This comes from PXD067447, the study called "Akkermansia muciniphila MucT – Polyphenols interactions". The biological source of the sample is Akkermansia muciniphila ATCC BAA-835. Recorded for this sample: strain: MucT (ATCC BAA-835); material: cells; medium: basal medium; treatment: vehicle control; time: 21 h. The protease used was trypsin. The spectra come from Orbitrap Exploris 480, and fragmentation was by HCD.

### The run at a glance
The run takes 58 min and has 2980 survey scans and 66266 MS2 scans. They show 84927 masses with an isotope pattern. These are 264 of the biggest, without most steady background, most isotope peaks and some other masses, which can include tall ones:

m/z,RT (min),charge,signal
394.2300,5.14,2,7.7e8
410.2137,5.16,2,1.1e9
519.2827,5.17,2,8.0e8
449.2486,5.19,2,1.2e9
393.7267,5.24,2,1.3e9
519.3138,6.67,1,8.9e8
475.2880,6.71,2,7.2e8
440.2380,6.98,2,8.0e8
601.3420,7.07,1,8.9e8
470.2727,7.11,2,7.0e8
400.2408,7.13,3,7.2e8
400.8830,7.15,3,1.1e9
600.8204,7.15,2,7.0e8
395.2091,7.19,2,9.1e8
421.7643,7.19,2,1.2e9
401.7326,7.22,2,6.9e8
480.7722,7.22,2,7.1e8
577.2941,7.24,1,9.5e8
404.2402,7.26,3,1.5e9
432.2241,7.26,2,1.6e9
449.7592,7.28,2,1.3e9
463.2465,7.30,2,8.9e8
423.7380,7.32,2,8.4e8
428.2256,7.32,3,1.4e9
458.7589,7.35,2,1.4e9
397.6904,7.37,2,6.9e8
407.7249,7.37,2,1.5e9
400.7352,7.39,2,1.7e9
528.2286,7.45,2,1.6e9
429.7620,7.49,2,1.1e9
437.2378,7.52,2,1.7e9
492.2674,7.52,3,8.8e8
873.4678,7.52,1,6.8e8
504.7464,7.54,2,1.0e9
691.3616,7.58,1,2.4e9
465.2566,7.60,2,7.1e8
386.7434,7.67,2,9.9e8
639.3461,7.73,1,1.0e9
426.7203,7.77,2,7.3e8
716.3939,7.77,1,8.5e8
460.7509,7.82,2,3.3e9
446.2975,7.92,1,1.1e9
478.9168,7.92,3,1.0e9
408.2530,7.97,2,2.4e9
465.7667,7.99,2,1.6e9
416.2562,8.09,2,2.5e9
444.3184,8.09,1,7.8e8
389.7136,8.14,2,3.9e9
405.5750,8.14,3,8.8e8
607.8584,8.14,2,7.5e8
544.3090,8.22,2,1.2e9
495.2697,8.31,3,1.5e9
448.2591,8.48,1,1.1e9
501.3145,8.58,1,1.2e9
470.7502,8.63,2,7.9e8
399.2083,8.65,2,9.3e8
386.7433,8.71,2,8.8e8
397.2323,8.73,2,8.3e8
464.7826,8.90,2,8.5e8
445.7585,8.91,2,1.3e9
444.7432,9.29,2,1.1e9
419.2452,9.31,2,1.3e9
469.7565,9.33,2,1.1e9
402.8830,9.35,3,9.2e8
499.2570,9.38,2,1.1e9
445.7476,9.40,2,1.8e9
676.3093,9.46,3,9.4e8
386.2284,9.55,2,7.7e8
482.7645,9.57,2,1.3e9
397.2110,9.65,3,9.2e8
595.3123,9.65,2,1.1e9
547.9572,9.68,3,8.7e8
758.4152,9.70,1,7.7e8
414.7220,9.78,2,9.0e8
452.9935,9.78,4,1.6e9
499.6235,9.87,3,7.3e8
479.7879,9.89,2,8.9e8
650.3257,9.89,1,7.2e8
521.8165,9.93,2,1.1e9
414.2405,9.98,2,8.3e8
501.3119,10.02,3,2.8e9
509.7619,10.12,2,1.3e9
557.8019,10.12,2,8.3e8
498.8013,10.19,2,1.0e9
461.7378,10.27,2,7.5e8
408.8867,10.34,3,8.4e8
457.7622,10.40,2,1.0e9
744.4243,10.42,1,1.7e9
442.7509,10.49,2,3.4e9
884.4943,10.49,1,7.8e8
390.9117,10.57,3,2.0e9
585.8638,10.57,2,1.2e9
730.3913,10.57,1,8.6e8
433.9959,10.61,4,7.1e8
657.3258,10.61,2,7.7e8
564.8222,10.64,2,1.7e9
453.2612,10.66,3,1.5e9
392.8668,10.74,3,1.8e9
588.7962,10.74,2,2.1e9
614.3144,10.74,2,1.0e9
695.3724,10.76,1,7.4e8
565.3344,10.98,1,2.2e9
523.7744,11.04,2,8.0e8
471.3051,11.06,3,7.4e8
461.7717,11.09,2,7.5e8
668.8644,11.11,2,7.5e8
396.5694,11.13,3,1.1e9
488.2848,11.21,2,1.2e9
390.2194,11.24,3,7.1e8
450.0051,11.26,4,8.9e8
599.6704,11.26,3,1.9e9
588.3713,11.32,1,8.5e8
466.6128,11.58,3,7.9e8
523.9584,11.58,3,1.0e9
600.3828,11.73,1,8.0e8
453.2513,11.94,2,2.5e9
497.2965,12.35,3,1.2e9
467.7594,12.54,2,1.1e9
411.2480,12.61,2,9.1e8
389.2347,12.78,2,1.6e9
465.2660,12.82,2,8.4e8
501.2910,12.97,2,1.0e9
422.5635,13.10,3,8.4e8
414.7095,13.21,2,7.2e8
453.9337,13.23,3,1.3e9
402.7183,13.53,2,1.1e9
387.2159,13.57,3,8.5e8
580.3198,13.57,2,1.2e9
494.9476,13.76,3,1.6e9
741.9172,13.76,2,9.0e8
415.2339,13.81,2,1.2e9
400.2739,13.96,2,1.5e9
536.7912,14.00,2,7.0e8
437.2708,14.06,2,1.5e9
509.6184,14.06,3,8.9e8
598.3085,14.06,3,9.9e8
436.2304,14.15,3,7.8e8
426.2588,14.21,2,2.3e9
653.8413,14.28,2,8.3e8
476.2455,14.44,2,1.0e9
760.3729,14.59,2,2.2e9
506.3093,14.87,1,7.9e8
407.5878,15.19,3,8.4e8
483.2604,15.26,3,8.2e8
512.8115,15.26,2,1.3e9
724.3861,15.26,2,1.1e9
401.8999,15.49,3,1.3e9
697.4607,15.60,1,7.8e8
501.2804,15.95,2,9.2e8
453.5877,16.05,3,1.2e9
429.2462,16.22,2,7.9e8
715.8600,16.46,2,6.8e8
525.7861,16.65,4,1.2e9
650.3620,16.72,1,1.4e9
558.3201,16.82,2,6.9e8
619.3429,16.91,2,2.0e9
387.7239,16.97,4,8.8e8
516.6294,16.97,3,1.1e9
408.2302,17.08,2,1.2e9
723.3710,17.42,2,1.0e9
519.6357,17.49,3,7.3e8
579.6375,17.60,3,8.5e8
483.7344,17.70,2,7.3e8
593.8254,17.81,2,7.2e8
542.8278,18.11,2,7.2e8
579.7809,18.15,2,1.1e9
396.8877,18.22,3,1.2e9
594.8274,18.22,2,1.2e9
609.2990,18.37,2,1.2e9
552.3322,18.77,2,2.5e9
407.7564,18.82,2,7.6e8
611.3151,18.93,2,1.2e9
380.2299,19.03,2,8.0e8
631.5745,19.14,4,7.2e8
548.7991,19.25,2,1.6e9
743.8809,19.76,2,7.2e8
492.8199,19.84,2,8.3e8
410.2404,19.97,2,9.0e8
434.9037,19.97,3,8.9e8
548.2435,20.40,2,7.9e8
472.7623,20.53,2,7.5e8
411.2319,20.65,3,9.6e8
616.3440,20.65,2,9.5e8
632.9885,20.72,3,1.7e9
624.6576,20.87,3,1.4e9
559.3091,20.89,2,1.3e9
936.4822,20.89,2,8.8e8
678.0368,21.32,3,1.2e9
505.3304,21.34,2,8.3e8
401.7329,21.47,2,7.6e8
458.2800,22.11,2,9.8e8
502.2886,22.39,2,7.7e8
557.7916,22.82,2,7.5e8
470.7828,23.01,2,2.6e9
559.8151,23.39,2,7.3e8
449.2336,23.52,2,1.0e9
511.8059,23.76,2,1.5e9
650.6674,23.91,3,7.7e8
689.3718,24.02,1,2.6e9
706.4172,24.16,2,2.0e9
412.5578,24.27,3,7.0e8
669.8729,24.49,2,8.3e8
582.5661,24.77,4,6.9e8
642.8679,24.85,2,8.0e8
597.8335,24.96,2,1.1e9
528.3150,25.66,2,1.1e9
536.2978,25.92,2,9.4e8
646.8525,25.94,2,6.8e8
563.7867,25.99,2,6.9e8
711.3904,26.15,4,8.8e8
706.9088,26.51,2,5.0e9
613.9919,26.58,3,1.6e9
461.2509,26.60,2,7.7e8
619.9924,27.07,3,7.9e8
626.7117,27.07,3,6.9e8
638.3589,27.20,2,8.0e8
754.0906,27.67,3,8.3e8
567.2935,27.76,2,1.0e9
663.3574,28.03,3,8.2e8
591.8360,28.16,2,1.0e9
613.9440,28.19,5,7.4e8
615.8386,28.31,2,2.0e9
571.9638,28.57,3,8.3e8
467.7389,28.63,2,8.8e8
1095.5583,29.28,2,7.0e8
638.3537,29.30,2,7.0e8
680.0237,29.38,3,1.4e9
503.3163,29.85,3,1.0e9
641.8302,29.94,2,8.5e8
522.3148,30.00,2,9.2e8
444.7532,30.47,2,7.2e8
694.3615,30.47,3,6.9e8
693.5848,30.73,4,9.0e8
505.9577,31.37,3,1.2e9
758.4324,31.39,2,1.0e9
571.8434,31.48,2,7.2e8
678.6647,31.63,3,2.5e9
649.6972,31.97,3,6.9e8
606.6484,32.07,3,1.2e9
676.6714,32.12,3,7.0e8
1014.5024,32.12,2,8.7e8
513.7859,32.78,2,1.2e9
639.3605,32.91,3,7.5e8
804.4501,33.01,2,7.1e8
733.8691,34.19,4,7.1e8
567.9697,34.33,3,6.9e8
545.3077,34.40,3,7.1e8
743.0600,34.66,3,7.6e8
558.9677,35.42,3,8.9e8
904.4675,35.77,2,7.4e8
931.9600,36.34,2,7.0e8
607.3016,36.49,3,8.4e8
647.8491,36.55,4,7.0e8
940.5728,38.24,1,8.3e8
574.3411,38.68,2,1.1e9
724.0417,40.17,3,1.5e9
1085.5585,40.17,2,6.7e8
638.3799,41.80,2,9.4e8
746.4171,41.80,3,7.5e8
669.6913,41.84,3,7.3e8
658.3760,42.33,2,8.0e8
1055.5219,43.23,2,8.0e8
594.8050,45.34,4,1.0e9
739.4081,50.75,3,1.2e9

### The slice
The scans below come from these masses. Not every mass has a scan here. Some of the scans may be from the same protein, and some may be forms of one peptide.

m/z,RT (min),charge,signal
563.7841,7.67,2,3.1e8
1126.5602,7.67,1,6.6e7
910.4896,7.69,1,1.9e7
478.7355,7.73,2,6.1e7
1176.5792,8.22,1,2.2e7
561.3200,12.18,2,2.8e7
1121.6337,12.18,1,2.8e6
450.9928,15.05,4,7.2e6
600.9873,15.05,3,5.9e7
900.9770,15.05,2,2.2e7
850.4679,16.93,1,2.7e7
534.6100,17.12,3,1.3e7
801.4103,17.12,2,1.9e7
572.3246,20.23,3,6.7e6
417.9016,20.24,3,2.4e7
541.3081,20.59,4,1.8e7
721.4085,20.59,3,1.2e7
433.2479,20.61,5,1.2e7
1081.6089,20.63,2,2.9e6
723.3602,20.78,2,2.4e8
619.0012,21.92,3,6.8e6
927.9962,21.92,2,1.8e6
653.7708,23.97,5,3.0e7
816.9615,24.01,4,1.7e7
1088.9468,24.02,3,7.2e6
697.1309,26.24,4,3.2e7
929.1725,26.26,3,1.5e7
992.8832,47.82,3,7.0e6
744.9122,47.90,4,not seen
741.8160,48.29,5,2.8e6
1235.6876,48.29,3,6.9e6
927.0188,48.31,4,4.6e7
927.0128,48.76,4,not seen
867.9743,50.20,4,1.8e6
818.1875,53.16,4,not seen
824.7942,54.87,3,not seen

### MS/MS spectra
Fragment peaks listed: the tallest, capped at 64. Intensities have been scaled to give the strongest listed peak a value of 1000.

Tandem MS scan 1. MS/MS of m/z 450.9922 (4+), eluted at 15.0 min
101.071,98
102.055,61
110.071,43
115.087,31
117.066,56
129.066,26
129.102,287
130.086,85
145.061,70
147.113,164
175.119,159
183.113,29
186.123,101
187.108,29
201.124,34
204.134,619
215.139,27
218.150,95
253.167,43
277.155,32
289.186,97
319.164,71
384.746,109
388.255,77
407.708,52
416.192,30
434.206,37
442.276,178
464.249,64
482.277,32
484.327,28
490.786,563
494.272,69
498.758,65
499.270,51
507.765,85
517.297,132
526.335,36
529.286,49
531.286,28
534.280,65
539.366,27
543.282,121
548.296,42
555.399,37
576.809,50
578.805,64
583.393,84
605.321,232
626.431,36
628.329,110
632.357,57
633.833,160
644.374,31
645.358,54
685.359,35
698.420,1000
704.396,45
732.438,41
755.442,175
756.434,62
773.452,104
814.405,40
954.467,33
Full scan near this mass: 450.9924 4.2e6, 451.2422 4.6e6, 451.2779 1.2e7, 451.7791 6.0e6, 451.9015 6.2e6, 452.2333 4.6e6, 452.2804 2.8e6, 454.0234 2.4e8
Sequences that fit:
- AKREAEELSAAQEVAAK, firm, 99%
Fragment matches:
y(1)	147.113
y(2)	218.150
y(3)	289.186
y(4)	388.255
y(5)	517.297
y(6)	645.358
y(10)²⁺	494.272
b(6)	685.359
b(7)	814.405
b(7)²⁺	407.708
b(8)²⁺	464.249
b(9)²⁺	507.765
b(10)²⁺	543.282
b(11)²⁺	578.805
y(1)-H2O	129.102
y(1)-NH3	130.086
y(2)-NH3	201.124
y(6)-NH3	628.329
b(2)-NH3	183.113
b(9)-H2O²⁺	498.758
b(10)-H2O²⁺	534.280
b(12)-H2O²⁺	633.833
Imm-Q	101.071
Imm-E	102.055
Probable second peptide in the scan: LRITVDGK, 2+, precursor 451.28. Ions: y(2) 204.134, y(3) 319.164, b(4) 484.327, b(5) 583.393, y(6) 632.357, b(6) 698.420, b(7) 755.442

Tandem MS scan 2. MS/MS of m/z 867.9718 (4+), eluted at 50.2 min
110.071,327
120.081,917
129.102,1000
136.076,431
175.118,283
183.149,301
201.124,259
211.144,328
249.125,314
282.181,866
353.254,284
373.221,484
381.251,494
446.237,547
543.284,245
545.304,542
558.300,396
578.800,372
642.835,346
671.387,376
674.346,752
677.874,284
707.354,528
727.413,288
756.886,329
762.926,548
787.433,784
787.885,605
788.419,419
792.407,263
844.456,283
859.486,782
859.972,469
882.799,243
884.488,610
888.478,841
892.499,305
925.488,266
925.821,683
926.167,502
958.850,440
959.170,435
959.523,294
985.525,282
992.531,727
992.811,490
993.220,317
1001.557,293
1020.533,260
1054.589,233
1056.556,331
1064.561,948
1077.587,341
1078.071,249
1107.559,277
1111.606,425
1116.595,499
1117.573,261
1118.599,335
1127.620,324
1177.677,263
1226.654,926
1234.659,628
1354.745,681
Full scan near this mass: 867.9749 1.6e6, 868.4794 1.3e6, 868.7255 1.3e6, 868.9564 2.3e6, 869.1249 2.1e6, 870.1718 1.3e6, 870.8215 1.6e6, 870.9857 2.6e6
Sequences that fit:
- AKREAEELSAAQEVAAKISGLTVDLTLEVGQGGK, good, 90%
Fragment matches:
y(5)	446.237
y(6)	545.304
y(7)	674.346
y(8)	787.433
y(9)	888.478
y(10)	1001.557
y(11)	1116.595
b(10)²⁺	543.284
b(11)²⁺	578.800
b(12)²⁺	642.835
b(13)²⁺	707.354
b(14)²⁺	756.886
b(15)²⁺	792.407
b(20)²⁺	1020.533
b(22)²⁺	1127.620
b(24)²⁺	1234.659
y(1)-H2O	129.102
b(22)-H2O²⁺	1118.599

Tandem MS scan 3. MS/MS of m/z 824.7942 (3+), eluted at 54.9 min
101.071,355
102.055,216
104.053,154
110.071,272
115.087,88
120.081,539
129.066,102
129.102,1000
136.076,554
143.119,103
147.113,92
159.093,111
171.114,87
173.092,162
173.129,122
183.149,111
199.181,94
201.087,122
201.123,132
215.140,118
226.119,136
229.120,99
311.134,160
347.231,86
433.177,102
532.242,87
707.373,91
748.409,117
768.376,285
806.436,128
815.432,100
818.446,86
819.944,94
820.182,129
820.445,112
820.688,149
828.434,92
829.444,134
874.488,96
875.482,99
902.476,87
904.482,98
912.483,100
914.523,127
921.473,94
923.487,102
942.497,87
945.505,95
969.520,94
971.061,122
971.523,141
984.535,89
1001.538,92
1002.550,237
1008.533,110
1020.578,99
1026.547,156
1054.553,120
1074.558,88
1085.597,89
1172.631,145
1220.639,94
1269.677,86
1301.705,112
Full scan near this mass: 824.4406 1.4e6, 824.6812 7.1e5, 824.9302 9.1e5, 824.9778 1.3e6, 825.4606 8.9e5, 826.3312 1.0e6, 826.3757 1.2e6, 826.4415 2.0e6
Sequences that fit:
- ATMEVILATKIEGLGAEADLVTVK, good, 90%
Fragment matches:
y(1)	147.113
y(3)	347.231
y(8)	874.488
y(10)	1002.550
y(12)	1172.631
y(13)	1301.705
y(18)²⁺	914.523
y(19)²⁺	971.061
b(2)	173.092
b(4)	433.177
b(5)	532.242
b(8)	829.444
y(1)-H2O	129.102
y(4)-NH3²⁺	215.140
y(10)-H2O	984.535
b(9)-H2O	912.483
b(21)-H2O²⁺	1054.553
Imm-E	102.055
Imm-M	104.053

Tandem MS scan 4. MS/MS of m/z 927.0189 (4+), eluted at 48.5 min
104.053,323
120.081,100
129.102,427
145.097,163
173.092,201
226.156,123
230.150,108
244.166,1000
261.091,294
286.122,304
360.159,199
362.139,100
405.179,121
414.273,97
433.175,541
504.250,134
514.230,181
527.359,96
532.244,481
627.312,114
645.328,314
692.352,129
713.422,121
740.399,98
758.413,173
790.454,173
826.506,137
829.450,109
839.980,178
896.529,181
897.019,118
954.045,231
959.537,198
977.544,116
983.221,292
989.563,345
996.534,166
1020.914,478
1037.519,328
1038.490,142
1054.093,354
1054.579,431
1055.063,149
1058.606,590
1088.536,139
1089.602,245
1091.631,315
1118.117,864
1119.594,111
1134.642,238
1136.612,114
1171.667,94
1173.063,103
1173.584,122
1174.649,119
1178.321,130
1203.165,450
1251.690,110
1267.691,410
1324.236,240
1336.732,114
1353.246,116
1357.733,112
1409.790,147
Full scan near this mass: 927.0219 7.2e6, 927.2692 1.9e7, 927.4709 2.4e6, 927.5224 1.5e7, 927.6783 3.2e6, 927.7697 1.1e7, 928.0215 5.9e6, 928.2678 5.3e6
Against scan 3, the neutral mass is about 1232.69 Da heavier. Shared peaks include scan 3's b(2), b(4), b(5) and b(8).
Sequences that fit:
- ATMEVILATKIEGLGAEADLVTVKAGYGRNYLIPK, firm, 99%
Fragment matches:
y(2)	244.166
y(11)	1251.690
y(14)²⁺	790.454
y(15)²⁺	839.980
y(16)²⁺	896.529
y(17)²⁺	954.045
y(18)²⁺	989.563
y(19)²⁺	1054.093
y(20)²⁺	1089.602
y(21)²⁺	1118.117
y(22)²⁺	1174.649
y(23)²⁺	1203.165
y(24)²⁺	1267.691
y(25)²⁺	1324.236
y(27)³⁺	959.537
y(28)³⁺	983.221
y(29)³⁺	1020.914
y(31)³⁺	1091.631
y(32)³⁺	1134.642
y(33)³⁺	1178.321
b(2)	173.092
b(4)	433.175
b(5)	532.244
b(6)	645.328
b(7)	758.413
b(8)	829.450
b(11)	1171.667
b(13)	1357.733
y(1)-H2O	129.102
y(2)-H2O	226.156
b(3)-H2O	286.122
b(5)-H2O	514.230
b(6)-H2O	627.312
b(7)-H2O	740.399
b(21)-H2O²⁺	1054.579
b(21)-NH3²⁺	1055.063
a(2)	145.097
a(4)	405.179
a(5)	504.250
int(TK)	230.150
int(ME)	261.091
int(MEV)	360.159
int(TME)	362.139
int(LATK)	414.273
Imm-M	104.053

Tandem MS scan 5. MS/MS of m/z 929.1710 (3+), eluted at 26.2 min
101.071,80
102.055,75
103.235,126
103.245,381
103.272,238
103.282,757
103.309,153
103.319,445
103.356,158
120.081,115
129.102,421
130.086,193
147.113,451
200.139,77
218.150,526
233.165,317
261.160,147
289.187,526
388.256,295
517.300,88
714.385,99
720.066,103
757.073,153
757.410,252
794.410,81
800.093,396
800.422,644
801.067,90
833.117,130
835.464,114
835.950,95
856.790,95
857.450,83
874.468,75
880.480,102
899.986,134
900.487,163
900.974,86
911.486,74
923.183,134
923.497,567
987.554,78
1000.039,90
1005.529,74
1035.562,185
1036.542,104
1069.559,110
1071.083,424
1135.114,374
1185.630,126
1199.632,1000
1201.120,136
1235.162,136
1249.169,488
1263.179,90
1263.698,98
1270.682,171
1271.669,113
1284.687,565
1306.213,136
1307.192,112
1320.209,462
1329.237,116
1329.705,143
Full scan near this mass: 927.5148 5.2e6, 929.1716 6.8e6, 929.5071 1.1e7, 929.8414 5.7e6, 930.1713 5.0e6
Compared with scan 1, the neutral mass is about 984.55 Da heavier. The peaks in common include scan 1's y(1), y(2), y(3), y(4) and y(5). Moved by the same mass, divided by the ion's charge: scan 1's b(7)²⁺ to 899.986 (b(16)²⁺ here), b(9)²⁺ to 1000.039 (b(18)²⁺ here), b(10)²⁺ to 1035.562 (b(19)²⁺ here), b(11)²⁺ to 1071.083 (b(20)²⁺ here).
Sequences that fit:
- FIANLQAARAKREAEELSAAQEVAAK, firm, 99%
Fragment matches:
y(1)	147.113
y(2)	218.150
y(3)	289.187
y(4)	388.256
y(5)	517.300
y(9)	874.468
y(10)	987.554
y(17)²⁺	900.974
y(24)²⁺	1263.179
b(2)	261.160
b(15)²⁺	835.464
b(16)²⁺	899.986
b(18)²⁺	1000.039
b(19)²⁺	1035.562
b(20)²⁺	1071.083
b(21)²⁺	1135.114
b(22)²⁺	1199.632
b(23)²⁺	1249.169
b(24)²⁺	1284.687
b(25)²⁺	1320.209
y(1)-H2O	129.102
y(1)-NH3	130.086
y(2)-H2O	200.139
y(9)-NH3	857.450
y(19)-H2O²⁺	1005.529
a(2)	233.165
parent-H2O³⁺	923.183
parent-NH3³⁺	923.497
Imm-Q	101.071
Imm-E	102.055
Imm-F	120.081
b(16)²⁺ iso1	900.487

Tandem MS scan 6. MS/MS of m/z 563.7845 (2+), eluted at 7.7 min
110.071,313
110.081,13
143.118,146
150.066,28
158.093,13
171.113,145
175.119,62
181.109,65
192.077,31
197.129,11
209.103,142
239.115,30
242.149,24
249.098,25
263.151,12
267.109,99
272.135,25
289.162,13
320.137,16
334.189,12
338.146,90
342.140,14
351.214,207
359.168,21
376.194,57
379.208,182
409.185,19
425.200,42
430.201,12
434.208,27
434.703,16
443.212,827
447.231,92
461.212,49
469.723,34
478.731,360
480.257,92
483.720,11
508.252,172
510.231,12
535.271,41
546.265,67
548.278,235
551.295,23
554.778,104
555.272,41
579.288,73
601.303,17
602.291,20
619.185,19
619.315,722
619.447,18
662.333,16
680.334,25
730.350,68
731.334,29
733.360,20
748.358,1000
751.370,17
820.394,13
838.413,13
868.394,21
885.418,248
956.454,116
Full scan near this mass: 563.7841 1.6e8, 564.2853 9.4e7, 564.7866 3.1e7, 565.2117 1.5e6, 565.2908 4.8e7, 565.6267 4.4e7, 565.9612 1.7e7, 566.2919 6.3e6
Sequences that fit:
- GLAHEATASNR, firm, 99%
Fragment matches:
y(1)	175.119
y(2)	289.162
y(3)	376.194
y(4)	447.231
y(5)	548.278
y(6)	619.315
y(7)	748.358
y(8)	885.418
y(8)²⁺	443.212
y(9)	956.454
y(9)²⁺	478.731
y(10)²⁺	535.271
b(2)	171.113
b(3)	242.149
b(4)	379.208
b(5)	508.252
b(6)	579.288
b(7)	680.334
b(8)	751.370
b(9)	838.413
y(1)-NH3	158.093
y(2)-NH3	272.135
y(3)-NH3	359.168
y(4)-NH3	430.201
y(6)-H2O	601.303
y(6)-NH3	602.291
y(7)-H2O	730.350
y(7)-NH3	731.334
y(8)-NH3	868.394
y(8)-H2O²⁺	434.208
y(8)-NH3²⁺	434.703
y(9)-H2O²⁺	469.723
b(8)-H2O	733.360
b(9)-H2O	820.394
a(2)	143.118
a(4)	351.214
a(5)	480.257
a(6)	551.295
parent-H2O²⁺	554.778
parent-NH3²⁺	555.272
int(AH-CO)	181.109
int(AH)	209.103
int(HE-CO)	239.115
int(HE-H2O)	249.098
int(HE)	267.109
int(AHE-H2O)	320.137
int(AHE)	338.146
int(AHEA)	409.185
Imm-H	110.071

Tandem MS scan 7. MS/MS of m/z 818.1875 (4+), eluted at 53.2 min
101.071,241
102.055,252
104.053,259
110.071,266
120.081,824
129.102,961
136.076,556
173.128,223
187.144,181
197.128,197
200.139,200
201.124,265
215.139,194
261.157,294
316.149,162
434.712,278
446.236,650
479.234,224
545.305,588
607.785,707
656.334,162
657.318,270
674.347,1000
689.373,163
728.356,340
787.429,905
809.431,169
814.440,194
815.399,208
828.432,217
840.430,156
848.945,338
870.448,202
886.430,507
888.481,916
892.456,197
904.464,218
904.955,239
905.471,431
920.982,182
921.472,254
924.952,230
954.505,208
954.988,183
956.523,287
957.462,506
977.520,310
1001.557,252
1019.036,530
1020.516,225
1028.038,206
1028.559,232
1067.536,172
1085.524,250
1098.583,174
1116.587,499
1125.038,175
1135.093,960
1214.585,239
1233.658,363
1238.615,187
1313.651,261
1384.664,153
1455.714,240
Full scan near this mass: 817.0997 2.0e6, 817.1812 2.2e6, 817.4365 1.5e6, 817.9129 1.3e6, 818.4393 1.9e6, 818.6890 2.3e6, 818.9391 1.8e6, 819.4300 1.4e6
Compared with scan 2, this peptide measures about 199.14 Da lighter. Shared peaks include that scan's y(5), y(6), y(7), y(8), y(9), y(10) and y(11). Moved by the same mass, divided by the ion's charge: scan 2's b(11)²⁺ to 479.234 (b(9)²⁺ here), b(13)²⁺ to 607.785 (b(11)²⁺ here), b(14)²⁺ to 657.318 (b(12)²⁺ here), b(20)²⁺ to 920.982 (b(18)²⁺ here), b(22)²⁺ to 1028.038 (b(20)²⁺ here).
Sequences that fit:
- REAEELSAAQEVAAKISGLTVDLTLEVGQGGK, firm, 99%
Fragment matches:
y(3)	261.157
y(5)	446.236
y(6)	545.305
y(7)	674.347
y(8)	787.429
y(9)	888.481
y(10)	1001.557
y(11)	1116.587
b(6)	728.356
b(7)	815.399
b(8)	886.430
b(9)	957.462
b(9)²⁺	479.234
b(10)	1085.524
b(11)	1214.585
b(11)²⁺	607.785
b(12)	1313.651
b(12)²⁺	657.318
b(13)	1384.664
b(14)	1455.714
b(16)²⁺	848.945
b(17)²⁺	892.456
b(18)²⁺	920.982
b(19)²⁺	977.520
b(20)²⁺	1028.038
b(22)²⁺	1135.093
b(24)³⁺	828.432
y(1)-H2O	129.102
y(7)-H2O	656.334
y(11)-H2O	1098.583
b(8)-H2O²⁺	434.712
b(16)-NH3²⁺	840.430
b(20)-H2O²⁺	1019.036
b(24)-NH3²⁺	1233.658
int(LS-CO)	173.128
int(LT-CO)	187.144
int(LT-H2O)	197.128
int(AK)	200.139
int(LS)	201.124
int(LT)	215.139
int(TVD)	316.149
Imm-Q	101.071
Imm-E	102.055

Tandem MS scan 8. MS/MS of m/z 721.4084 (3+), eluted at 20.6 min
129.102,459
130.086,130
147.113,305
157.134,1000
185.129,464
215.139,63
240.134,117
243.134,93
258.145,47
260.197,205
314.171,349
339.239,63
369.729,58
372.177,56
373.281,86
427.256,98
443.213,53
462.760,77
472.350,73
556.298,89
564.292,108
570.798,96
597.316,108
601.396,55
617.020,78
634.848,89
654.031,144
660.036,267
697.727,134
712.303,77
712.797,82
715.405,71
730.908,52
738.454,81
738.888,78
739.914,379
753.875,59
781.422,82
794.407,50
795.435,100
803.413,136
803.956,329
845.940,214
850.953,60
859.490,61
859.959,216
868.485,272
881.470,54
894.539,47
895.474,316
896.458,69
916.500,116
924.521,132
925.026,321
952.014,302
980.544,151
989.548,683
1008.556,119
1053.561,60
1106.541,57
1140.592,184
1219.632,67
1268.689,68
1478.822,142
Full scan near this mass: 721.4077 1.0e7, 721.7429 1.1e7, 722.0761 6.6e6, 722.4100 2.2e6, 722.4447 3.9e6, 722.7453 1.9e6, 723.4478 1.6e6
Sequences that fit:
- AIELEKPIKSEGEHEVIIK, firm, 99%
Fragment matches:
y(1)	147.113
y(2)	260.197
y(3)	373.281
y(4)	472.350
y(5)	601.396
y(6)	738.454
y(6)²⁺	369.729
y(8)	924.521
y(8)²⁺	462.760
y(9)	1053.561
y(10)	1140.592
y(10)²⁺	570.798
y(11)	1268.689
y(11)²⁺	634.848
y(13)	1478.822
y(13)²⁺	739.914
y(14)²⁺	803.956
y(15)²⁺	868.485
y(16)²⁺	925.026
y(16)³⁺	617.020
y(17)²⁺	989.548
y(17)³⁺	660.036
y(18)³⁺	697.727
b(2)	185.129
b(3)	314.171
b(4)	427.256
b(5)	556.298
b(8)	894.539
b(14)²⁺	781.422
b(15)²⁺	845.940
b(16)²⁺	895.474
b(17)²⁺	952.014
b(18)²⁺	1008.556
y(1)-H2O	129.102
y(1)-NH3	130.086
y(13)-H2O²⁺	730.908
y(17)-H2O²⁺	980.544
a(2)	157.134
parent-H2O³⁺	715.405
int(IE-CO)	215.139
int(EK-H2O)	240.134
int(IE)	243.134
int(EK)	258.145
int(KPI)	339.239
int(ELE)	372.177

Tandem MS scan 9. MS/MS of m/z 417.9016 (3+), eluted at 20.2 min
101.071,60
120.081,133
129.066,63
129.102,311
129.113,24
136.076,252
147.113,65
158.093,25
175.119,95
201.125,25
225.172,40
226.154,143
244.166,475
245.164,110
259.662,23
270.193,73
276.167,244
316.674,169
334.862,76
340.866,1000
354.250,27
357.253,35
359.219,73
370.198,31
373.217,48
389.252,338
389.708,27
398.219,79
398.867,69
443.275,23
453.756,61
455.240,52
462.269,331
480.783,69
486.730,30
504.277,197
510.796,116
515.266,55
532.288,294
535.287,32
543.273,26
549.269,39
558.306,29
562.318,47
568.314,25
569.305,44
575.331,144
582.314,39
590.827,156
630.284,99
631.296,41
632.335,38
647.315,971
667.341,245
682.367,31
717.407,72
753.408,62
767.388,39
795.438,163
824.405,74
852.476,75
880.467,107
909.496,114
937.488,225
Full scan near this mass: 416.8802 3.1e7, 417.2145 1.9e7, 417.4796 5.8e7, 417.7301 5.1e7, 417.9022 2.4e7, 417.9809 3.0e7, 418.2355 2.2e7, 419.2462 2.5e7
Sequences that fit:
- AGYGRNYLIPK, firm, 99%
Fragment matches:
y(1)	147.113
y(2)	244.166
y(3)	357.253
y(8)²⁺	480.783
y(9)²⁺	562.318
y(10)²⁺	590.827
b(2)	129.066
y(1)-H2O	129.102
y(2)-H2O	226.154
y(10)-NH3²⁺	582.314
a(2)	101.071
Imm-R	129.113
Imm-Y	136.076
Probable second peptide in the scan: RLFDDPKKYDLTR, 4+, precursor 417.48. Ions: y(1) 175.119, b(2) 270.193, y(2) 276.167, y(3) 389.252, y(4) 504.277, b(4) 532.288, b(5) 647.315, y(5) 667.341, y(6) 795.438

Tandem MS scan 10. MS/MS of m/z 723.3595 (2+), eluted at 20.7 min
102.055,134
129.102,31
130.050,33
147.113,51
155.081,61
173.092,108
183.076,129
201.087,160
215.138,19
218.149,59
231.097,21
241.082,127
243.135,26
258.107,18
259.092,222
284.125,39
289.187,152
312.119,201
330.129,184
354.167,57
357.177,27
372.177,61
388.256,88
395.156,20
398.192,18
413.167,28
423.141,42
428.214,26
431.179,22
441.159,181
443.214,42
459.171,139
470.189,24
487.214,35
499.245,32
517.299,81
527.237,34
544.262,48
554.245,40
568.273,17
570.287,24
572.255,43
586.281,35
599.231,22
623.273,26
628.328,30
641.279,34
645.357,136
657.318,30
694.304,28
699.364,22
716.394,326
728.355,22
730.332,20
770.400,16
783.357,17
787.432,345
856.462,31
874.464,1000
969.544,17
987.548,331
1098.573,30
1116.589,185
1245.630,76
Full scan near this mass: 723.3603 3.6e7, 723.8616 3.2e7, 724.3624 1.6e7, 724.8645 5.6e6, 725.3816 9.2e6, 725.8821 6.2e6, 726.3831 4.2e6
Relative to scan 1, this peptide measures about 355.24 Da lighter. The peaks in common include scan 1's y(1), y(2), y(3), y(4), y(5) and y(6). Shifted by that mass: scan 1's b(6) to 330.129 (b(3) here), b(7) to 459.171 (b(4) here).
Sequences that fit:
- EAEELSAAQEVAAK, firm, 99%
Fragment matches:
y(1)	147.113
y(2)	218.149
y(3)	289.187
y(4)	388.256
y(5)	517.299
y(6)	645.357
y(7)	716.394
y(8)	787.432
y(9)	874.464
y(10)	987.548
y(11)	1116.589
y(12)	1245.630
b(2)	201.087
b(3)	330.129
b(4)	459.171
b(5)	572.255
b(7)	730.332
y(1)-H2O	129.102
y(6)-NH3	628.328
y(7)-NH3	699.364
y(8)-NH3	770.400
y(10)-H2O	969.544
y(11)-H2O	1098.573
b(2)-H2O	183.076
b(3)-H2O	312.119
b(4)-H2O	441.159
b(5)-H2O	554.245
b(6)-H2O	641.279
b(8)-H2O	783.357
a(1)	102.055
a(2)	173.092
a(4)	431.179
a(5)	544.262
int(EL-CO)	215.138
int(EE-CO)	231.097
int(EE-H2O)	241.082
int(EL)	243.135
int(QE)	258.107
int(EE)	259.092
int(EEL-H2O)	354.167
int(QEV)	357.177
int(EEL)	372.177
int(AQEV)	428.214
int(AEEL)	443.214

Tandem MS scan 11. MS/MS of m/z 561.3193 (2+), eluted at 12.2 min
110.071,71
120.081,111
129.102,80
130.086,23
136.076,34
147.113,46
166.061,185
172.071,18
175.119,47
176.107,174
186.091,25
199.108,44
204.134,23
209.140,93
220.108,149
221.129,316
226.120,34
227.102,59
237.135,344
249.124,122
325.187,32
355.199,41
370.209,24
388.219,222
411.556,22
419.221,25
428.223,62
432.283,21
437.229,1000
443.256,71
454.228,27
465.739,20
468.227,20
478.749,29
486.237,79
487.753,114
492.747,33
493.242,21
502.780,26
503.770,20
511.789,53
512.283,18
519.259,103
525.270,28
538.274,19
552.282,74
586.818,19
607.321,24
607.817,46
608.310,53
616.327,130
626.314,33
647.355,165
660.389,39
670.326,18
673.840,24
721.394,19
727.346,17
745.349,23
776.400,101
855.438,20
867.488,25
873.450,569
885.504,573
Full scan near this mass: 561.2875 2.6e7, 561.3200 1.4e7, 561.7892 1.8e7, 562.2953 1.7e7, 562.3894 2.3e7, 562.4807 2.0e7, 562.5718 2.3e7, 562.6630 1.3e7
Sequences that fit:
- VHPQVEATLK, firm, 99%
Fragment matches:
y(1)	147.113
y(4)	432.283
y(6)	660.389
y(8)	885.504
y(8)²⁺	443.256
y(9)²⁺	511.789
b(2)	237.135
y(1)-H2O	129.102
y(1)-NH3	130.086
y(8)-H2O	867.488
y(9)-H2O²⁺	502.780
a(2)	209.140
int(PQV)	325.187
int(PQVE)	454.228
int(PQVEA)	525.270
int(PQVEAT)	626.314
Imm-H	110.071

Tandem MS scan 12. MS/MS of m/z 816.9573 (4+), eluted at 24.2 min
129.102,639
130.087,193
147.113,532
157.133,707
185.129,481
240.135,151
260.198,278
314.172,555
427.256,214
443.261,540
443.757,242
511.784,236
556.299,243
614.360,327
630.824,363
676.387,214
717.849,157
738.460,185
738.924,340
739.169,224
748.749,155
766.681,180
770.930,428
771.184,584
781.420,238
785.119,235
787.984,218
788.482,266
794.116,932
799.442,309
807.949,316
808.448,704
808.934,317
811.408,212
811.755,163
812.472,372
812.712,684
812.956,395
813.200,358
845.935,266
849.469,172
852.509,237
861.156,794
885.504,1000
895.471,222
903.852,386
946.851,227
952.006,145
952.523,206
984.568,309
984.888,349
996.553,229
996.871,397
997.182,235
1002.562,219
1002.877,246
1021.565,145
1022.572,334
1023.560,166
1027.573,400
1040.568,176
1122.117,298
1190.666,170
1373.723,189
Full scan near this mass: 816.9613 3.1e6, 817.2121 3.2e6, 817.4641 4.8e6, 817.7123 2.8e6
Compared with scan 8, this peptide measures about 1102.60 Da heavier. Shared peaks include scan 8's b(4), b(5), b(14)²⁺, b(15)²⁺, b(16)²⁺, b(17)²⁺, y(1) and y(2). Shifted by that mass, divided by the ion's charge: scan 8's y(16)³⁺ to 984.568 (y(26)³⁺ here), y(17)³⁺ to 1027.573 (y(27)³⁺ here).
Sequences that fit:
- AIELEKPIKSEGEHEVIIKVHPQVEATLK, good, 90%
Fragment matches:
y(1)	147.113
y(2)	260.198
y(8)	885.504
y(8)²⁺	443.261
y(9)	1022.572
y(9)²⁺	511.784
y(13)²⁺	738.460
y(14)²⁺	787.984
y(15)²⁺	852.509
y(16)³⁺	614.360
y(18)³⁺	676.387
y(23)³⁺	861.156
y(24)³⁺	903.852
y(25)³⁺	946.851
y(26)³⁺	984.568
y(27)³⁺	1027.573
y(27)⁴⁺	770.930
b(2)	185.129
b(3)	314.172
b(4)	427.256
b(5)	556.299
b(14)²⁺	781.420
b(15)²⁺	845.935
b(16)²⁺	895.471
b(17)²⁺	952.006
b(21)²⁺	1190.666
b(21)³⁺	794.116
b(27)³⁺	1002.562
y(1)-H2O	129.102
y(1)-NH3	130.087
a(2)	157.133
parent-H2O⁴⁺	812.472
parent-NH3⁴⁺	812.712
y(27)⁴⁺ iso1	771.184
y(14)²⁺ iso1	788.482
parent-NH3⁴⁺ iso1	812.956
parent-NH3⁴⁺ iso2	813.200

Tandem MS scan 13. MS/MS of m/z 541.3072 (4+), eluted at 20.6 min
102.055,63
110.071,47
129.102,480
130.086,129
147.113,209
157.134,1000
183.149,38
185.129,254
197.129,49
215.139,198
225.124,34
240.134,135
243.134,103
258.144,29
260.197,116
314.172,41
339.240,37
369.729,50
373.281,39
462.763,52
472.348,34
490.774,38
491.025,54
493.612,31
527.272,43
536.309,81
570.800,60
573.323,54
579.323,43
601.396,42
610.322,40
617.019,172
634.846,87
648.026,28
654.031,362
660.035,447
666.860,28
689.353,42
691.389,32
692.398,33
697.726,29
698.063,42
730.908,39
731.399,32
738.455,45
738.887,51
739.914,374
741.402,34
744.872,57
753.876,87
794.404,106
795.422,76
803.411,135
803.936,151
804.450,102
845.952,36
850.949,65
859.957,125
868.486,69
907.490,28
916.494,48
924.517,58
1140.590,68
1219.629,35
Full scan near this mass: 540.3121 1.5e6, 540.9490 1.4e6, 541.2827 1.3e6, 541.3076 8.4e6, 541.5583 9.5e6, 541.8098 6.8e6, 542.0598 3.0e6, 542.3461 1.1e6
Same neutral mass as scan 8, at another charge and at about the same time. Recurring here: scan 8's y(10), y(10)²⁺, y(11)²⁺, y(13)²⁺, y(15)²⁺, y(16)³⁺, y(17)³⁺ and y(18)³⁺.
Sequences that fit:
- AIELEKPIKSEGEHEVIIK, firm, 99%
Fragment matches:
y(1)	147.113
y(2)	260.197
y(3)	373.281
y(4)	472.348
y(5)	601.396
y(6)	738.455
y(6)²⁺	369.729
y(8)	924.517
y(8)²⁺	462.763
y(10)	1140.590
y(10)²⁺	570.800
y(11)²⁺	634.846
y(12)²⁺	691.389
y(13)²⁺	739.914
y(13)³⁺	493.612
y(14)³⁺	536.309
y(15)²⁺	868.486
y(15)³⁺	579.323
y(16)³⁺	617.019
y(17)³⁺	660.035
y(18)³⁺	697.726
b(2)	185.129
b(3)	314.172
y(1)-H2O	129.102
y(1)-NH3	130.086
y(8)-NH3	907.490
y(13)-H2O²⁺	730.908
y(13)-NH3²⁺	731.399
a(2)	157.134
int(IE-CO)	215.139
int(IE-H2O)	225.124
int(EK-H2O)	240.134
int(IE)	243.134
int(EK)	258.144
int(KPI)	339.240
Imm-E	102.055
Imm-H	110.071
y(18)³⁺ iso1	698.063

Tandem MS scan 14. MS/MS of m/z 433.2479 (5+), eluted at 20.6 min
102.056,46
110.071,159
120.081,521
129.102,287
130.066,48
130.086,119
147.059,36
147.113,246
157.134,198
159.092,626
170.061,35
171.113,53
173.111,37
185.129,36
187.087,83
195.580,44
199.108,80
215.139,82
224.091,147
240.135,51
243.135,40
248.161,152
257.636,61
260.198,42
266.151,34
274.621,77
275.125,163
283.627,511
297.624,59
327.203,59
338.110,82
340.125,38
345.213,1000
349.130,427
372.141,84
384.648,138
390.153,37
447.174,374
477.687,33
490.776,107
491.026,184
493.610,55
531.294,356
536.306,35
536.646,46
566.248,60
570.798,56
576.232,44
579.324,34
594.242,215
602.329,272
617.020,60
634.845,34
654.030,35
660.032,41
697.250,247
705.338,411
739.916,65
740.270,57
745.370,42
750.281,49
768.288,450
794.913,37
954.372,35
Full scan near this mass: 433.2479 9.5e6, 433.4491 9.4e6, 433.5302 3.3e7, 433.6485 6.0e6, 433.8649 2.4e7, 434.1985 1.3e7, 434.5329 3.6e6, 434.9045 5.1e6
The same neutral mass as scan 8, in a different charge state and at about the same time. Shared peaks include that scan's b(2), y(1), y(2), y(10)²⁺, y(11)²⁺, y(13)²⁺, y(16)³⁺ and y(17)³⁺.
Sequences that fit:
- AIELEKPIKSEGEHEVIIK, good, 90%
Fragment matches:
y(1)	147.113
y(2)	260.198
y(10)²⁺	570.798
y(11)²⁺	634.845
y(13)²⁺	739.916
y(13)³⁺	493.610
y(14)³⁺	536.306
y(15)³⁺	579.324
y(16)³⁺	617.020
y(17)³⁺	660.032
b(2)	185.129
y(1)-H2O	129.102
y(1)-NH3	130.086
a(2)	157.134
Imm-E	102.056
Imm-H	110.071
Probable second peptide in the scan: HHDGFCAWPTK, 3+, precursor 433.53. Ions: y(2) 248.161, b(2) 275.125, y(3) 345.213, b(3) 390.153, b(4) 447.174, y(4) 531.294, b(5) 594.242, y(5) 602.329, b(6) 697.250, y(6) 705.338, b(7) 768.288, b(8) 954.372

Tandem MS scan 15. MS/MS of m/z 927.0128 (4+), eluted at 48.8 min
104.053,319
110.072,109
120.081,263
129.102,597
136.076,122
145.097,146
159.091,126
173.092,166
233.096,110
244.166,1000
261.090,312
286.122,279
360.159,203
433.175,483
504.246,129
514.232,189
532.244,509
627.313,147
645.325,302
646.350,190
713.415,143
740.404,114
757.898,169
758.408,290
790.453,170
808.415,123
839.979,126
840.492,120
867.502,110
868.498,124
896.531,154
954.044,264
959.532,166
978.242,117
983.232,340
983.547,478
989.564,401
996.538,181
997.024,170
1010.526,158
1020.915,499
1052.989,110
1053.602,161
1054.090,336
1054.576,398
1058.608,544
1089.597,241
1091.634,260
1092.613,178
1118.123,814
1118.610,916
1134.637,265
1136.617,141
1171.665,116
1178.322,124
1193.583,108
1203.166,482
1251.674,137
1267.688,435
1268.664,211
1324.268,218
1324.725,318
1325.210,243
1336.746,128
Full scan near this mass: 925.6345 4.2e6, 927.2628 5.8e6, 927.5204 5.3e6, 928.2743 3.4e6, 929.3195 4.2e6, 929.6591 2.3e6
The same precursor as scan 4 and at about the same time. Shared peaks include that scan's y(23)²⁺, y(24)²⁺, y(27)³⁺, y(28)³⁺, y(29)³⁺, y(31)³⁺, y(32)³⁺ and y(33)³⁺.
Sequences that fit:
- ATMEVILATKIEGLGAEADLVTVKAGYGRNYLIPK, firm, 99%
Fragment matches:
y(2)	244.166
y(11)	1251.674
y(14)²⁺	790.453
y(15)²⁺	839.979
y(16)²⁺	896.531
y(17)²⁺	954.044
y(18)²⁺	989.564
y(19)²⁺	1054.090
y(20)²⁺	1089.597
y(21)²⁺	1118.123
y(23)²⁺	1203.166
y(24)²⁺	1267.688
y(27)³⁺	959.532
y(28)³⁺	983.232
y(29)³⁺	1020.915
y(31)³⁺	1091.634
y(32)³⁺	1134.637
y(33)³⁺	1178.322
b(2)	173.092
b(4)	433.175
b(5)	532.244
b(6)	645.325
b(7)	758.408
b(10)	1058.608
b(11)	1171.665
y(1)-H2O	129.102
b(3)-H2O	286.122
b(5)-H2O	514.232
b(6)-H2O	627.313
b(7)-H2O	740.404
b(21)-H2O²⁺	1054.576
a(2)	145.097
a(5)	504.246
int(TM)	233.096
int(ME)	261.090
int(MEV)	360.159
Imm-M	104.053
Imm-Y	136.076

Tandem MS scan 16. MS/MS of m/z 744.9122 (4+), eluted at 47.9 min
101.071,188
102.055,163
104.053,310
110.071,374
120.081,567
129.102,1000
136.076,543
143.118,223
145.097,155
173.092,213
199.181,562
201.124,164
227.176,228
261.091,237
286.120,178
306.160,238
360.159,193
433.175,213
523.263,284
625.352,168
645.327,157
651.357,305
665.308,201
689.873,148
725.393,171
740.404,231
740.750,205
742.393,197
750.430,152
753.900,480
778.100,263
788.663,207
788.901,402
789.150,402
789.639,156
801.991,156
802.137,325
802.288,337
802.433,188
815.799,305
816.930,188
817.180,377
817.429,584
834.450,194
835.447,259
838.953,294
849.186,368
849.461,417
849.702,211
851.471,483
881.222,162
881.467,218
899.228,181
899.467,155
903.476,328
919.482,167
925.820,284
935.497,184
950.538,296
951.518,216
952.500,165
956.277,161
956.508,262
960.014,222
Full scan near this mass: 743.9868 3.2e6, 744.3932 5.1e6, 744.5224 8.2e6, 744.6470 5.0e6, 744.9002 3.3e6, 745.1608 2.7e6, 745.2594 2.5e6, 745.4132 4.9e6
Compared with scan 3, the neutral mass is about 504.26 Da heavier. Shared peaks include that scan's b(2) and b(4). Moved by the same mass: that scan's y(1) to 651.357 (y(6) here), y(3) to 851.471 (y(8) here).
Sequences that fit:
- ATMEVILATKIEGLGAEADLVTVKAGYGR, firm, 99%
Fragment matches:
y(5)	523.263
y(6)	651.357
y(7)	750.430
y(8)	851.471
y(9)	950.538
y(12)²⁺	625.352
y(13)²⁺	689.873
y(14)²⁺	725.393
y(15)²⁺	753.900
y(17)²⁺	838.953
y(18)²⁺	903.476
y(19)²⁺	960.014
y(22)³⁺	740.404
y(23)³⁺	778.100
y(24)³⁺	815.799
y(27)³⁺	935.497
b(2)	173.092
b(4)	433.175
b(6)	645.327
y(8)-NH3	834.450
y(19)-NH3²⁺	951.518
b(3)-H2O	286.120
a(2)	145.097
int(MEV)	360.159
Imm-E	102.055
Imm-M	104.053
Imm-Y	136.076

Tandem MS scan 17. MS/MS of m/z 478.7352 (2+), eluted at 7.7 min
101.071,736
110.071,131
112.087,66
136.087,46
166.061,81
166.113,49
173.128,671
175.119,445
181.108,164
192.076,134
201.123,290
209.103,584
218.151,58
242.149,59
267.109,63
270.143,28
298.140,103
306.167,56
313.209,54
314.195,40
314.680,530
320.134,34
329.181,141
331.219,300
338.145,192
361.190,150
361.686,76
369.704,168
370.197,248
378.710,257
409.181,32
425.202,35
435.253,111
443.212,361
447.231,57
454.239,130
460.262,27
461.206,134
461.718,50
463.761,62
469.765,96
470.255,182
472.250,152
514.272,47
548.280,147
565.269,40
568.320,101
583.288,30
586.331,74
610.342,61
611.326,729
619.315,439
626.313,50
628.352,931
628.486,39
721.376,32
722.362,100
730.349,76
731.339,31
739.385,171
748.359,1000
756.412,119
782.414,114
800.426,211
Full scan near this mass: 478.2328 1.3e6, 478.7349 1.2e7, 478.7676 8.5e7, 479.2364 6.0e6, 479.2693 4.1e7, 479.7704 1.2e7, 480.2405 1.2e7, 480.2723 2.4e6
Against scan 6, the neutral mass is about 170.10 Da lighter. Shared peaks include that scan's y(1), y(4), y(5), y(6), y(7) and y(8)²⁺. Shifted by that mass: that scan's b(4) to 209.103 (b(2) here), b(5) to 338.145 (b(3) here), b(6) to 409.181 (b(4) here).
Sequences that fit:
- AHEATASNR, good, 90%
Fragment matches:
y(1)	175.119
y(4)	447.231
y(5)	548.280
y(6)	619.315
y(7)	748.359
y(8)²⁺	443.212
b(2)	209.103
b(3)	338.145
b(4)	409.181
y(7)-H2O	730.349
b(3)-H2O	320.134
a(2)	181.108
Imm-H	110.071
Imm-R-NH3	112.087

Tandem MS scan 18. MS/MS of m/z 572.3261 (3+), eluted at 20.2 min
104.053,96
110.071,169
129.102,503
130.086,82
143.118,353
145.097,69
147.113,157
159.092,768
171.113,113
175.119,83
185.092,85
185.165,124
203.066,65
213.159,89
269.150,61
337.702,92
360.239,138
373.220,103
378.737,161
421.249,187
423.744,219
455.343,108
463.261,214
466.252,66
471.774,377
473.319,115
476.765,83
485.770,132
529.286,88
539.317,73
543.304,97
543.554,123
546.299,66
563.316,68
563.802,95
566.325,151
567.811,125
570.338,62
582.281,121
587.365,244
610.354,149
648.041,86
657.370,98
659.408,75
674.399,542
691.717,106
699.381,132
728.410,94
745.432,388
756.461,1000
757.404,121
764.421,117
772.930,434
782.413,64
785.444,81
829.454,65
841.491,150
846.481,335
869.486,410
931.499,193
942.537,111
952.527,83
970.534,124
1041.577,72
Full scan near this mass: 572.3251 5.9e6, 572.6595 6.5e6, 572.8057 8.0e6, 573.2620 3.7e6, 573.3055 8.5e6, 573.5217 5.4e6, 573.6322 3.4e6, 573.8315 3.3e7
Sequences that fit: unidentified

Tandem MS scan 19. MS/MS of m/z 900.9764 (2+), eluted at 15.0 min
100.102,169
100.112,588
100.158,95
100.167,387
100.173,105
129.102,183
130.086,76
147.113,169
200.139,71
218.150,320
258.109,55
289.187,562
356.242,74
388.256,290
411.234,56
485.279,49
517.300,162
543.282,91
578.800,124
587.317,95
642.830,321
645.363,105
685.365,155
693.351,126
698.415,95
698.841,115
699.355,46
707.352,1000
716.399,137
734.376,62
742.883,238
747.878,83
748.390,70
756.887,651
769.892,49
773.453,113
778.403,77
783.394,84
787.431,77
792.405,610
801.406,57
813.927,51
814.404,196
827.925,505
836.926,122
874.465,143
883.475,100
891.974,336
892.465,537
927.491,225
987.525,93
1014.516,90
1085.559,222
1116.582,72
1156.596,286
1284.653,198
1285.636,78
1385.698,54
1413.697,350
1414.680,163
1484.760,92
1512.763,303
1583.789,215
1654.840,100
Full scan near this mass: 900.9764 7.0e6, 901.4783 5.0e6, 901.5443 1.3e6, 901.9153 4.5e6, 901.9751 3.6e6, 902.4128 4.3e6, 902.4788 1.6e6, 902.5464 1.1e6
The same neutral mass as scan 1, at another charge and at about the same time. The peaks in common include scan 1's b(10)²⁺, b(11)²⁺, y(1), y(2), y(3), y(4), y(5) and y(6).
Sequences that fit:
- AKREAEELSAAQEVAAK, firm, 99%
Fragment matches:
y(1)	147.113
y(2)	218.150
y(3)	289.187
y(4)	388.256
y(5)	517.300
y(6)	645.363
y(7)	716.399
y(8)	787.431
y(9)	874.465
y(11)	1116.582
y(15)²⁺	801.406
b(2)	200.139
b(3)	356.242
b(4)	485.279
b(6)	685.365
b(7)	814.404
b(8)	927.491
b(9)	1014.516
b(10)	1085.559
b(10)²⁺	543.282
b(11)	1156.596
b(11)²⁺	578.800
b(12)	1284.653
b(12)²⁺	642.830
b(13)	1413.697
b(13)²⁺	707.352
b(14)	1512.763
b(14)²⁺	756.887
b(15)	1583.789
b(15)²⁺	792.405
b(16)	1654.840
b(16)²⁺	827.925
y(1)-H2O	129.102
y(1)-NH3	130.086
b(13)-NH3²⁺	698.841
b(14)-H2O²⁺	747.878
b(15)-H2O²⁺	783.394
a(13)	1385.698
parent-H2O²⁺	891.974
parent-NH3²⁺	892.465
int(QE)	258.109

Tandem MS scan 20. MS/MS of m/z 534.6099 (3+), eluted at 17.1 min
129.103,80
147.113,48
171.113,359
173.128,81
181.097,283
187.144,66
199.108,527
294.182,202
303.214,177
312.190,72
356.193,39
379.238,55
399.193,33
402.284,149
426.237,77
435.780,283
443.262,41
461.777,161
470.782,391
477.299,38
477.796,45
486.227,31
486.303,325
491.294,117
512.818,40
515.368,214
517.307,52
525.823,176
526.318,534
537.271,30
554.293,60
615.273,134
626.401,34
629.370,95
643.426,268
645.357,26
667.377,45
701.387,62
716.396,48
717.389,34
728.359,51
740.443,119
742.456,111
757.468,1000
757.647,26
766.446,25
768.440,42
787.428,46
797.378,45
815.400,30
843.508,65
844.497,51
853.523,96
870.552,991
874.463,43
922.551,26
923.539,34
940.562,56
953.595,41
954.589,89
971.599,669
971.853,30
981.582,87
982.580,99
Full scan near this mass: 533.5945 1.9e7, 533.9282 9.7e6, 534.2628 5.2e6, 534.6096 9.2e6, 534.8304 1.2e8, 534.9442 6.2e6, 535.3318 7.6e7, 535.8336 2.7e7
Relative to scan 10, the neutral mass is about 156.10 Da heavier. Shared peaks include scan 10's y(1), y(6), y(7), y(8) and y(9). Shifted by that mass: that scan's b(3) to 486.227 (b(4) here), b(4) to 615.273 (b(5) here), b(5) to 728.359 (b(6) here).
Sequences that fit:
- REAEELSAAQEVAAK, good, 90%
Fragment matches:
y(1)	147.113
y(6)	645.357
y(7)	716.396
y(8)	787.428
y(9)	874.463
b(4)	486.227
b(5)	615.273
b(6)	728.359
b(7)	815.400
y(1)-H2O	129.103
b(7)-H2O	797.378
b(7)-H2O²⁺	399.193
Probable second peptide in the scan: PTINQLVRK, 2+, precursor 534.83. Ions: b(2) 199.108, y(2) 303.214, b(3) 312.190, y(3) 402.284, b(4) 426.237, y(4) 515.368, b(5) 554.293, y(5) 643.426, b(6) 667.377, y(6) 757.468, b(7) 766.446, y(7) 870.552, b(8) 922.551, y(8) 971.599

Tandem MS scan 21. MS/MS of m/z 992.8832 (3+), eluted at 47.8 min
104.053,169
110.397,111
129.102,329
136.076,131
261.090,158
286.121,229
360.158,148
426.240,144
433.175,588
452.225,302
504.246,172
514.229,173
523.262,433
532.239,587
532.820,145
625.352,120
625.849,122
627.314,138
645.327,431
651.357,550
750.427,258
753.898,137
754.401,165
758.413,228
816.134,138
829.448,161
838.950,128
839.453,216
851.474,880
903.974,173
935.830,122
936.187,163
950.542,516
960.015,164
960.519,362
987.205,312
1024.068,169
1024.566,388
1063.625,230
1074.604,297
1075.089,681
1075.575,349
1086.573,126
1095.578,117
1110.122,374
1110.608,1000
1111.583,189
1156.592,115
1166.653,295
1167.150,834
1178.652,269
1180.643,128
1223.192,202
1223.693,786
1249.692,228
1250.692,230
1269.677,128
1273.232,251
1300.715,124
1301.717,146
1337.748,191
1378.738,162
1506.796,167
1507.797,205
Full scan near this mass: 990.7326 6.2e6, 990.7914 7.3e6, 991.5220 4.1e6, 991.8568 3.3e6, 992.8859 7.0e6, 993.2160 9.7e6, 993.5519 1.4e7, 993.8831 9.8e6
The same neutral mass as scan 16, at another charge and at about the same time. The peaks in common include that scan's y(6), y(7), y(8), y(9), y(12)²⁺, y(15)²⁺, y(17)²⁺ and y(19)²⁺.
Sequences that fit:
- ATMEVILATKIEGLGAEADLVTVKAGYGR, good, 90%
Fragment matches:
y(4)	452.225
y(5)	523.262
y(6)	651.357
y(7)	750.427
y(8)	851.474
y(8)²⁺	426.240
y(9)	950.542
y(10)	1063.625
y(11)	1178.652
y(12)	1249.692
y(12)²⁺	625.352
y(13)	1378.738
y(15)	1506.796
y(15)²⁺	753.898
y(17)²⁺	838.950
y(19)²⁺	960.015
y(20)²⁺	1024.068
y(23)²⁺	1166.653
y(24)²⁺	1223.192
b(4)	433.175
b(5)	532.239
b(6)	645.327
b(7)	758.413
b(8)	829.448
b(12)	1300.715
b(3)-H2O	286.121
b(5)-H2O	514.229
b(6)-H2O	627.314
a(5)	504.246
parent-NH3³⁺	987.205
int(ME)	261.090
int(MEV)	360.158
Imm-M	104.053
Imm-Y	136.076
y(12)²⁺ iso1	625.849
y(15)²⁺ iso1	754.401
y(17)²⁺ iso1	839.453
y(19)²⁺ iso1	960.519
y(20)²⁺ iso1	1024.566
y(12) iso1	1250.692
b(12) iso1	1301.717
y(15) iso1	1507.797

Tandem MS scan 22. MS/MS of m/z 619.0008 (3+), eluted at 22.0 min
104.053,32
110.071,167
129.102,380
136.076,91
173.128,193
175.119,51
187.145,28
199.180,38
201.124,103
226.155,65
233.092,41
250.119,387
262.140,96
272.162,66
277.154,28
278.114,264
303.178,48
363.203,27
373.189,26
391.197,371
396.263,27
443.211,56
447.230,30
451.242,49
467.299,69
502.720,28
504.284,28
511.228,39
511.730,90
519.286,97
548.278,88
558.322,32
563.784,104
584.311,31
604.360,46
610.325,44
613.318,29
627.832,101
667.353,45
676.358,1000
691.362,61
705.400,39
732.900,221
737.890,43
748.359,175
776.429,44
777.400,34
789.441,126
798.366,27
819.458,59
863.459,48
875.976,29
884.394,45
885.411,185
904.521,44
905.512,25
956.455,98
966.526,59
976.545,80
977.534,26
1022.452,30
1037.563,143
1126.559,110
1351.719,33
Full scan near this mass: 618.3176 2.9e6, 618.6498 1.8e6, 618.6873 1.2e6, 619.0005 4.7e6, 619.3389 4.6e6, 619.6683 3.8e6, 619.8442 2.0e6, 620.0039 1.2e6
Relative to scan 6, this peptide measures about 728.43 Da heavier. Recurring here: scan 6's y(1), y(4), y(5), y(7), y(8), y(8)²⁺ and y(9).
Sequences that fit:
- NYLIPKGLAHEATASNR, firm, 99%
Fragment matches:
y(1)	175.119
y(4)	447.230
y(5)	548.278
y(7)	748.359
y(8)	885.411
y(8)²⁺	443.211
y(9)	956.455
y(11)	1126.559
y(11)²⁺	563.784
y(12)²⁺	627.832
y(13)	1351.719
y(13)²⁺	676.358
y(14)²⁺	732.900
y(15)²⁺	789.441
b(2)	278.114
b(3)	391.197
b(4)	504.284
y(13)-H2O²⁺	667.353
b(3)-H2O	373.189
b(5)-NH3	584.311
b(11)-NH3²⁺	610.325
a(2)	250.119
a(3)	363.203
parent-NH3³⁺	613.318
int(PK)	226.155
int(YL)	277.154
int(IPKG)	396.263
int(PKGLA)	467.299
int(PKGLAH)	604.360
Imm-H	110.071
Imm-Y	136.076
Probable second peptide in the scan: TVAFKASSALKD, 2+, precursor 619.34. Ions: b(2) 201.124, y(2) 262.140, b(3) 272.162, y(7) 691.362, y(8) 819.458, b(9) 863.459, y(9) 966.526, b(10) 976.545, y(10) 1037.563

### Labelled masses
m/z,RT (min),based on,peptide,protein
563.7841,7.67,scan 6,GLAHEATASNR,rplI
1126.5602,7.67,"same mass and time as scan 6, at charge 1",GLAHEATASNR,rplI
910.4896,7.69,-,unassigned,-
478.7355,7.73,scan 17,AHEATASNR,rplI
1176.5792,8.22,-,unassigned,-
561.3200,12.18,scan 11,VHPQVEATLK,rplI
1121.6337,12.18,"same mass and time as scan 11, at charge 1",VHPQVEATLK,rplI
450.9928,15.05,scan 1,AKREAEELSAAQEVAAK,rplI
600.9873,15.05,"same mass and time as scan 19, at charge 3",AKREAEELSAAQEVAAK,rplI
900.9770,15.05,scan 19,AKREAEELSAAQEVAAK,rplI
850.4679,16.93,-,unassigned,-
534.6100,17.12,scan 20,REAEELSAAQEVAAK,rplI
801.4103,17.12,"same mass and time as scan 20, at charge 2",REAEELSAAQEVAAK,rplI
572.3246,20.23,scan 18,unassigned,-
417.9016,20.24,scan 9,AGYGRNYLIPK,rplI
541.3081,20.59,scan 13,AIELEKPIKSEGEHEVIIK,rplI
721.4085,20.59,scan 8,AIELEKPIKSEGEHEVIIK,rplI
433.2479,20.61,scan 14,AIELEKPIKSEGEHEVIIK,rplI
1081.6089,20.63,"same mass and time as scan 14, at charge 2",AIELEKPIKSEGEHEVIIK,rplI
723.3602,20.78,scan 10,EAEELSAAQEVAAK,rplI
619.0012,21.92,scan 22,NYLIPKGLAHEATASNR,rplI
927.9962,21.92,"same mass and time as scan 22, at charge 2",NYLIPKGLAHEATASNR,rplI
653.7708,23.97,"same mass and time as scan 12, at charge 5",AIELEKPIKSEGEHEVIIKVHPQVEATLK,rplI
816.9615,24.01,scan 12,AIELEKPIKSEGEHEVIIKVHPQVEATLK,rplI
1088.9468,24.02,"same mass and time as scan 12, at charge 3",AIELEKPIKSEGEHEVIIKVHPQVEATLK,rplI
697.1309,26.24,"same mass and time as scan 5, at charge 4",FIANLQAARAKREAEELSAAQEVAAK,rplI
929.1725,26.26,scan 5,FIANLQAARAKREAEELSAAQEVAAK,rplI
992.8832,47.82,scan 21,ATMEVILATKIEGLGAEADLVTVKAGYGR,rplI
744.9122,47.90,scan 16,ATMEVILATKIEGLGAEADLVTVKAGYGR,rplI
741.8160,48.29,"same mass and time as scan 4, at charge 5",ATMEVILATKIEGLGAEADLVTVKAGYGRNYLIPK,rplI
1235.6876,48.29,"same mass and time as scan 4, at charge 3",ATMEVILATKIEGLGAEADLVTVKAGYGRNYLIPK,rplI
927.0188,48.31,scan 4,ATMEVILATKIEGLGAEADLVTVKAGYGRNYLIPK,rplI
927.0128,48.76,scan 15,ATMEVILATKIEGLGAEADLVTVKAGYGRNYLIPK,rplI
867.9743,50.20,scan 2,AKREAEELSAAQEVAAKISGLTVDLTLEVGQGGK,rplI
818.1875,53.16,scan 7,REAEELSAAQEVAAKISGLTVDLTLEVGQGGK,rplI
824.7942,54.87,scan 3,ATMEVILATKIEGLGAEADLVTVK,rplI

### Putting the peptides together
- Scans 1, 2, 3, 4, 5, 6, 7, 8, 9, 10, 11, 12, 13, 14, 15, 16, 17, 19, 20, 21 and 22: 16 peptides of Large ribosomal subunit protein bL9 (rplI, B2URE5). These scans cover residues 2-47, 49-91 and 116-144 of its 151 residues.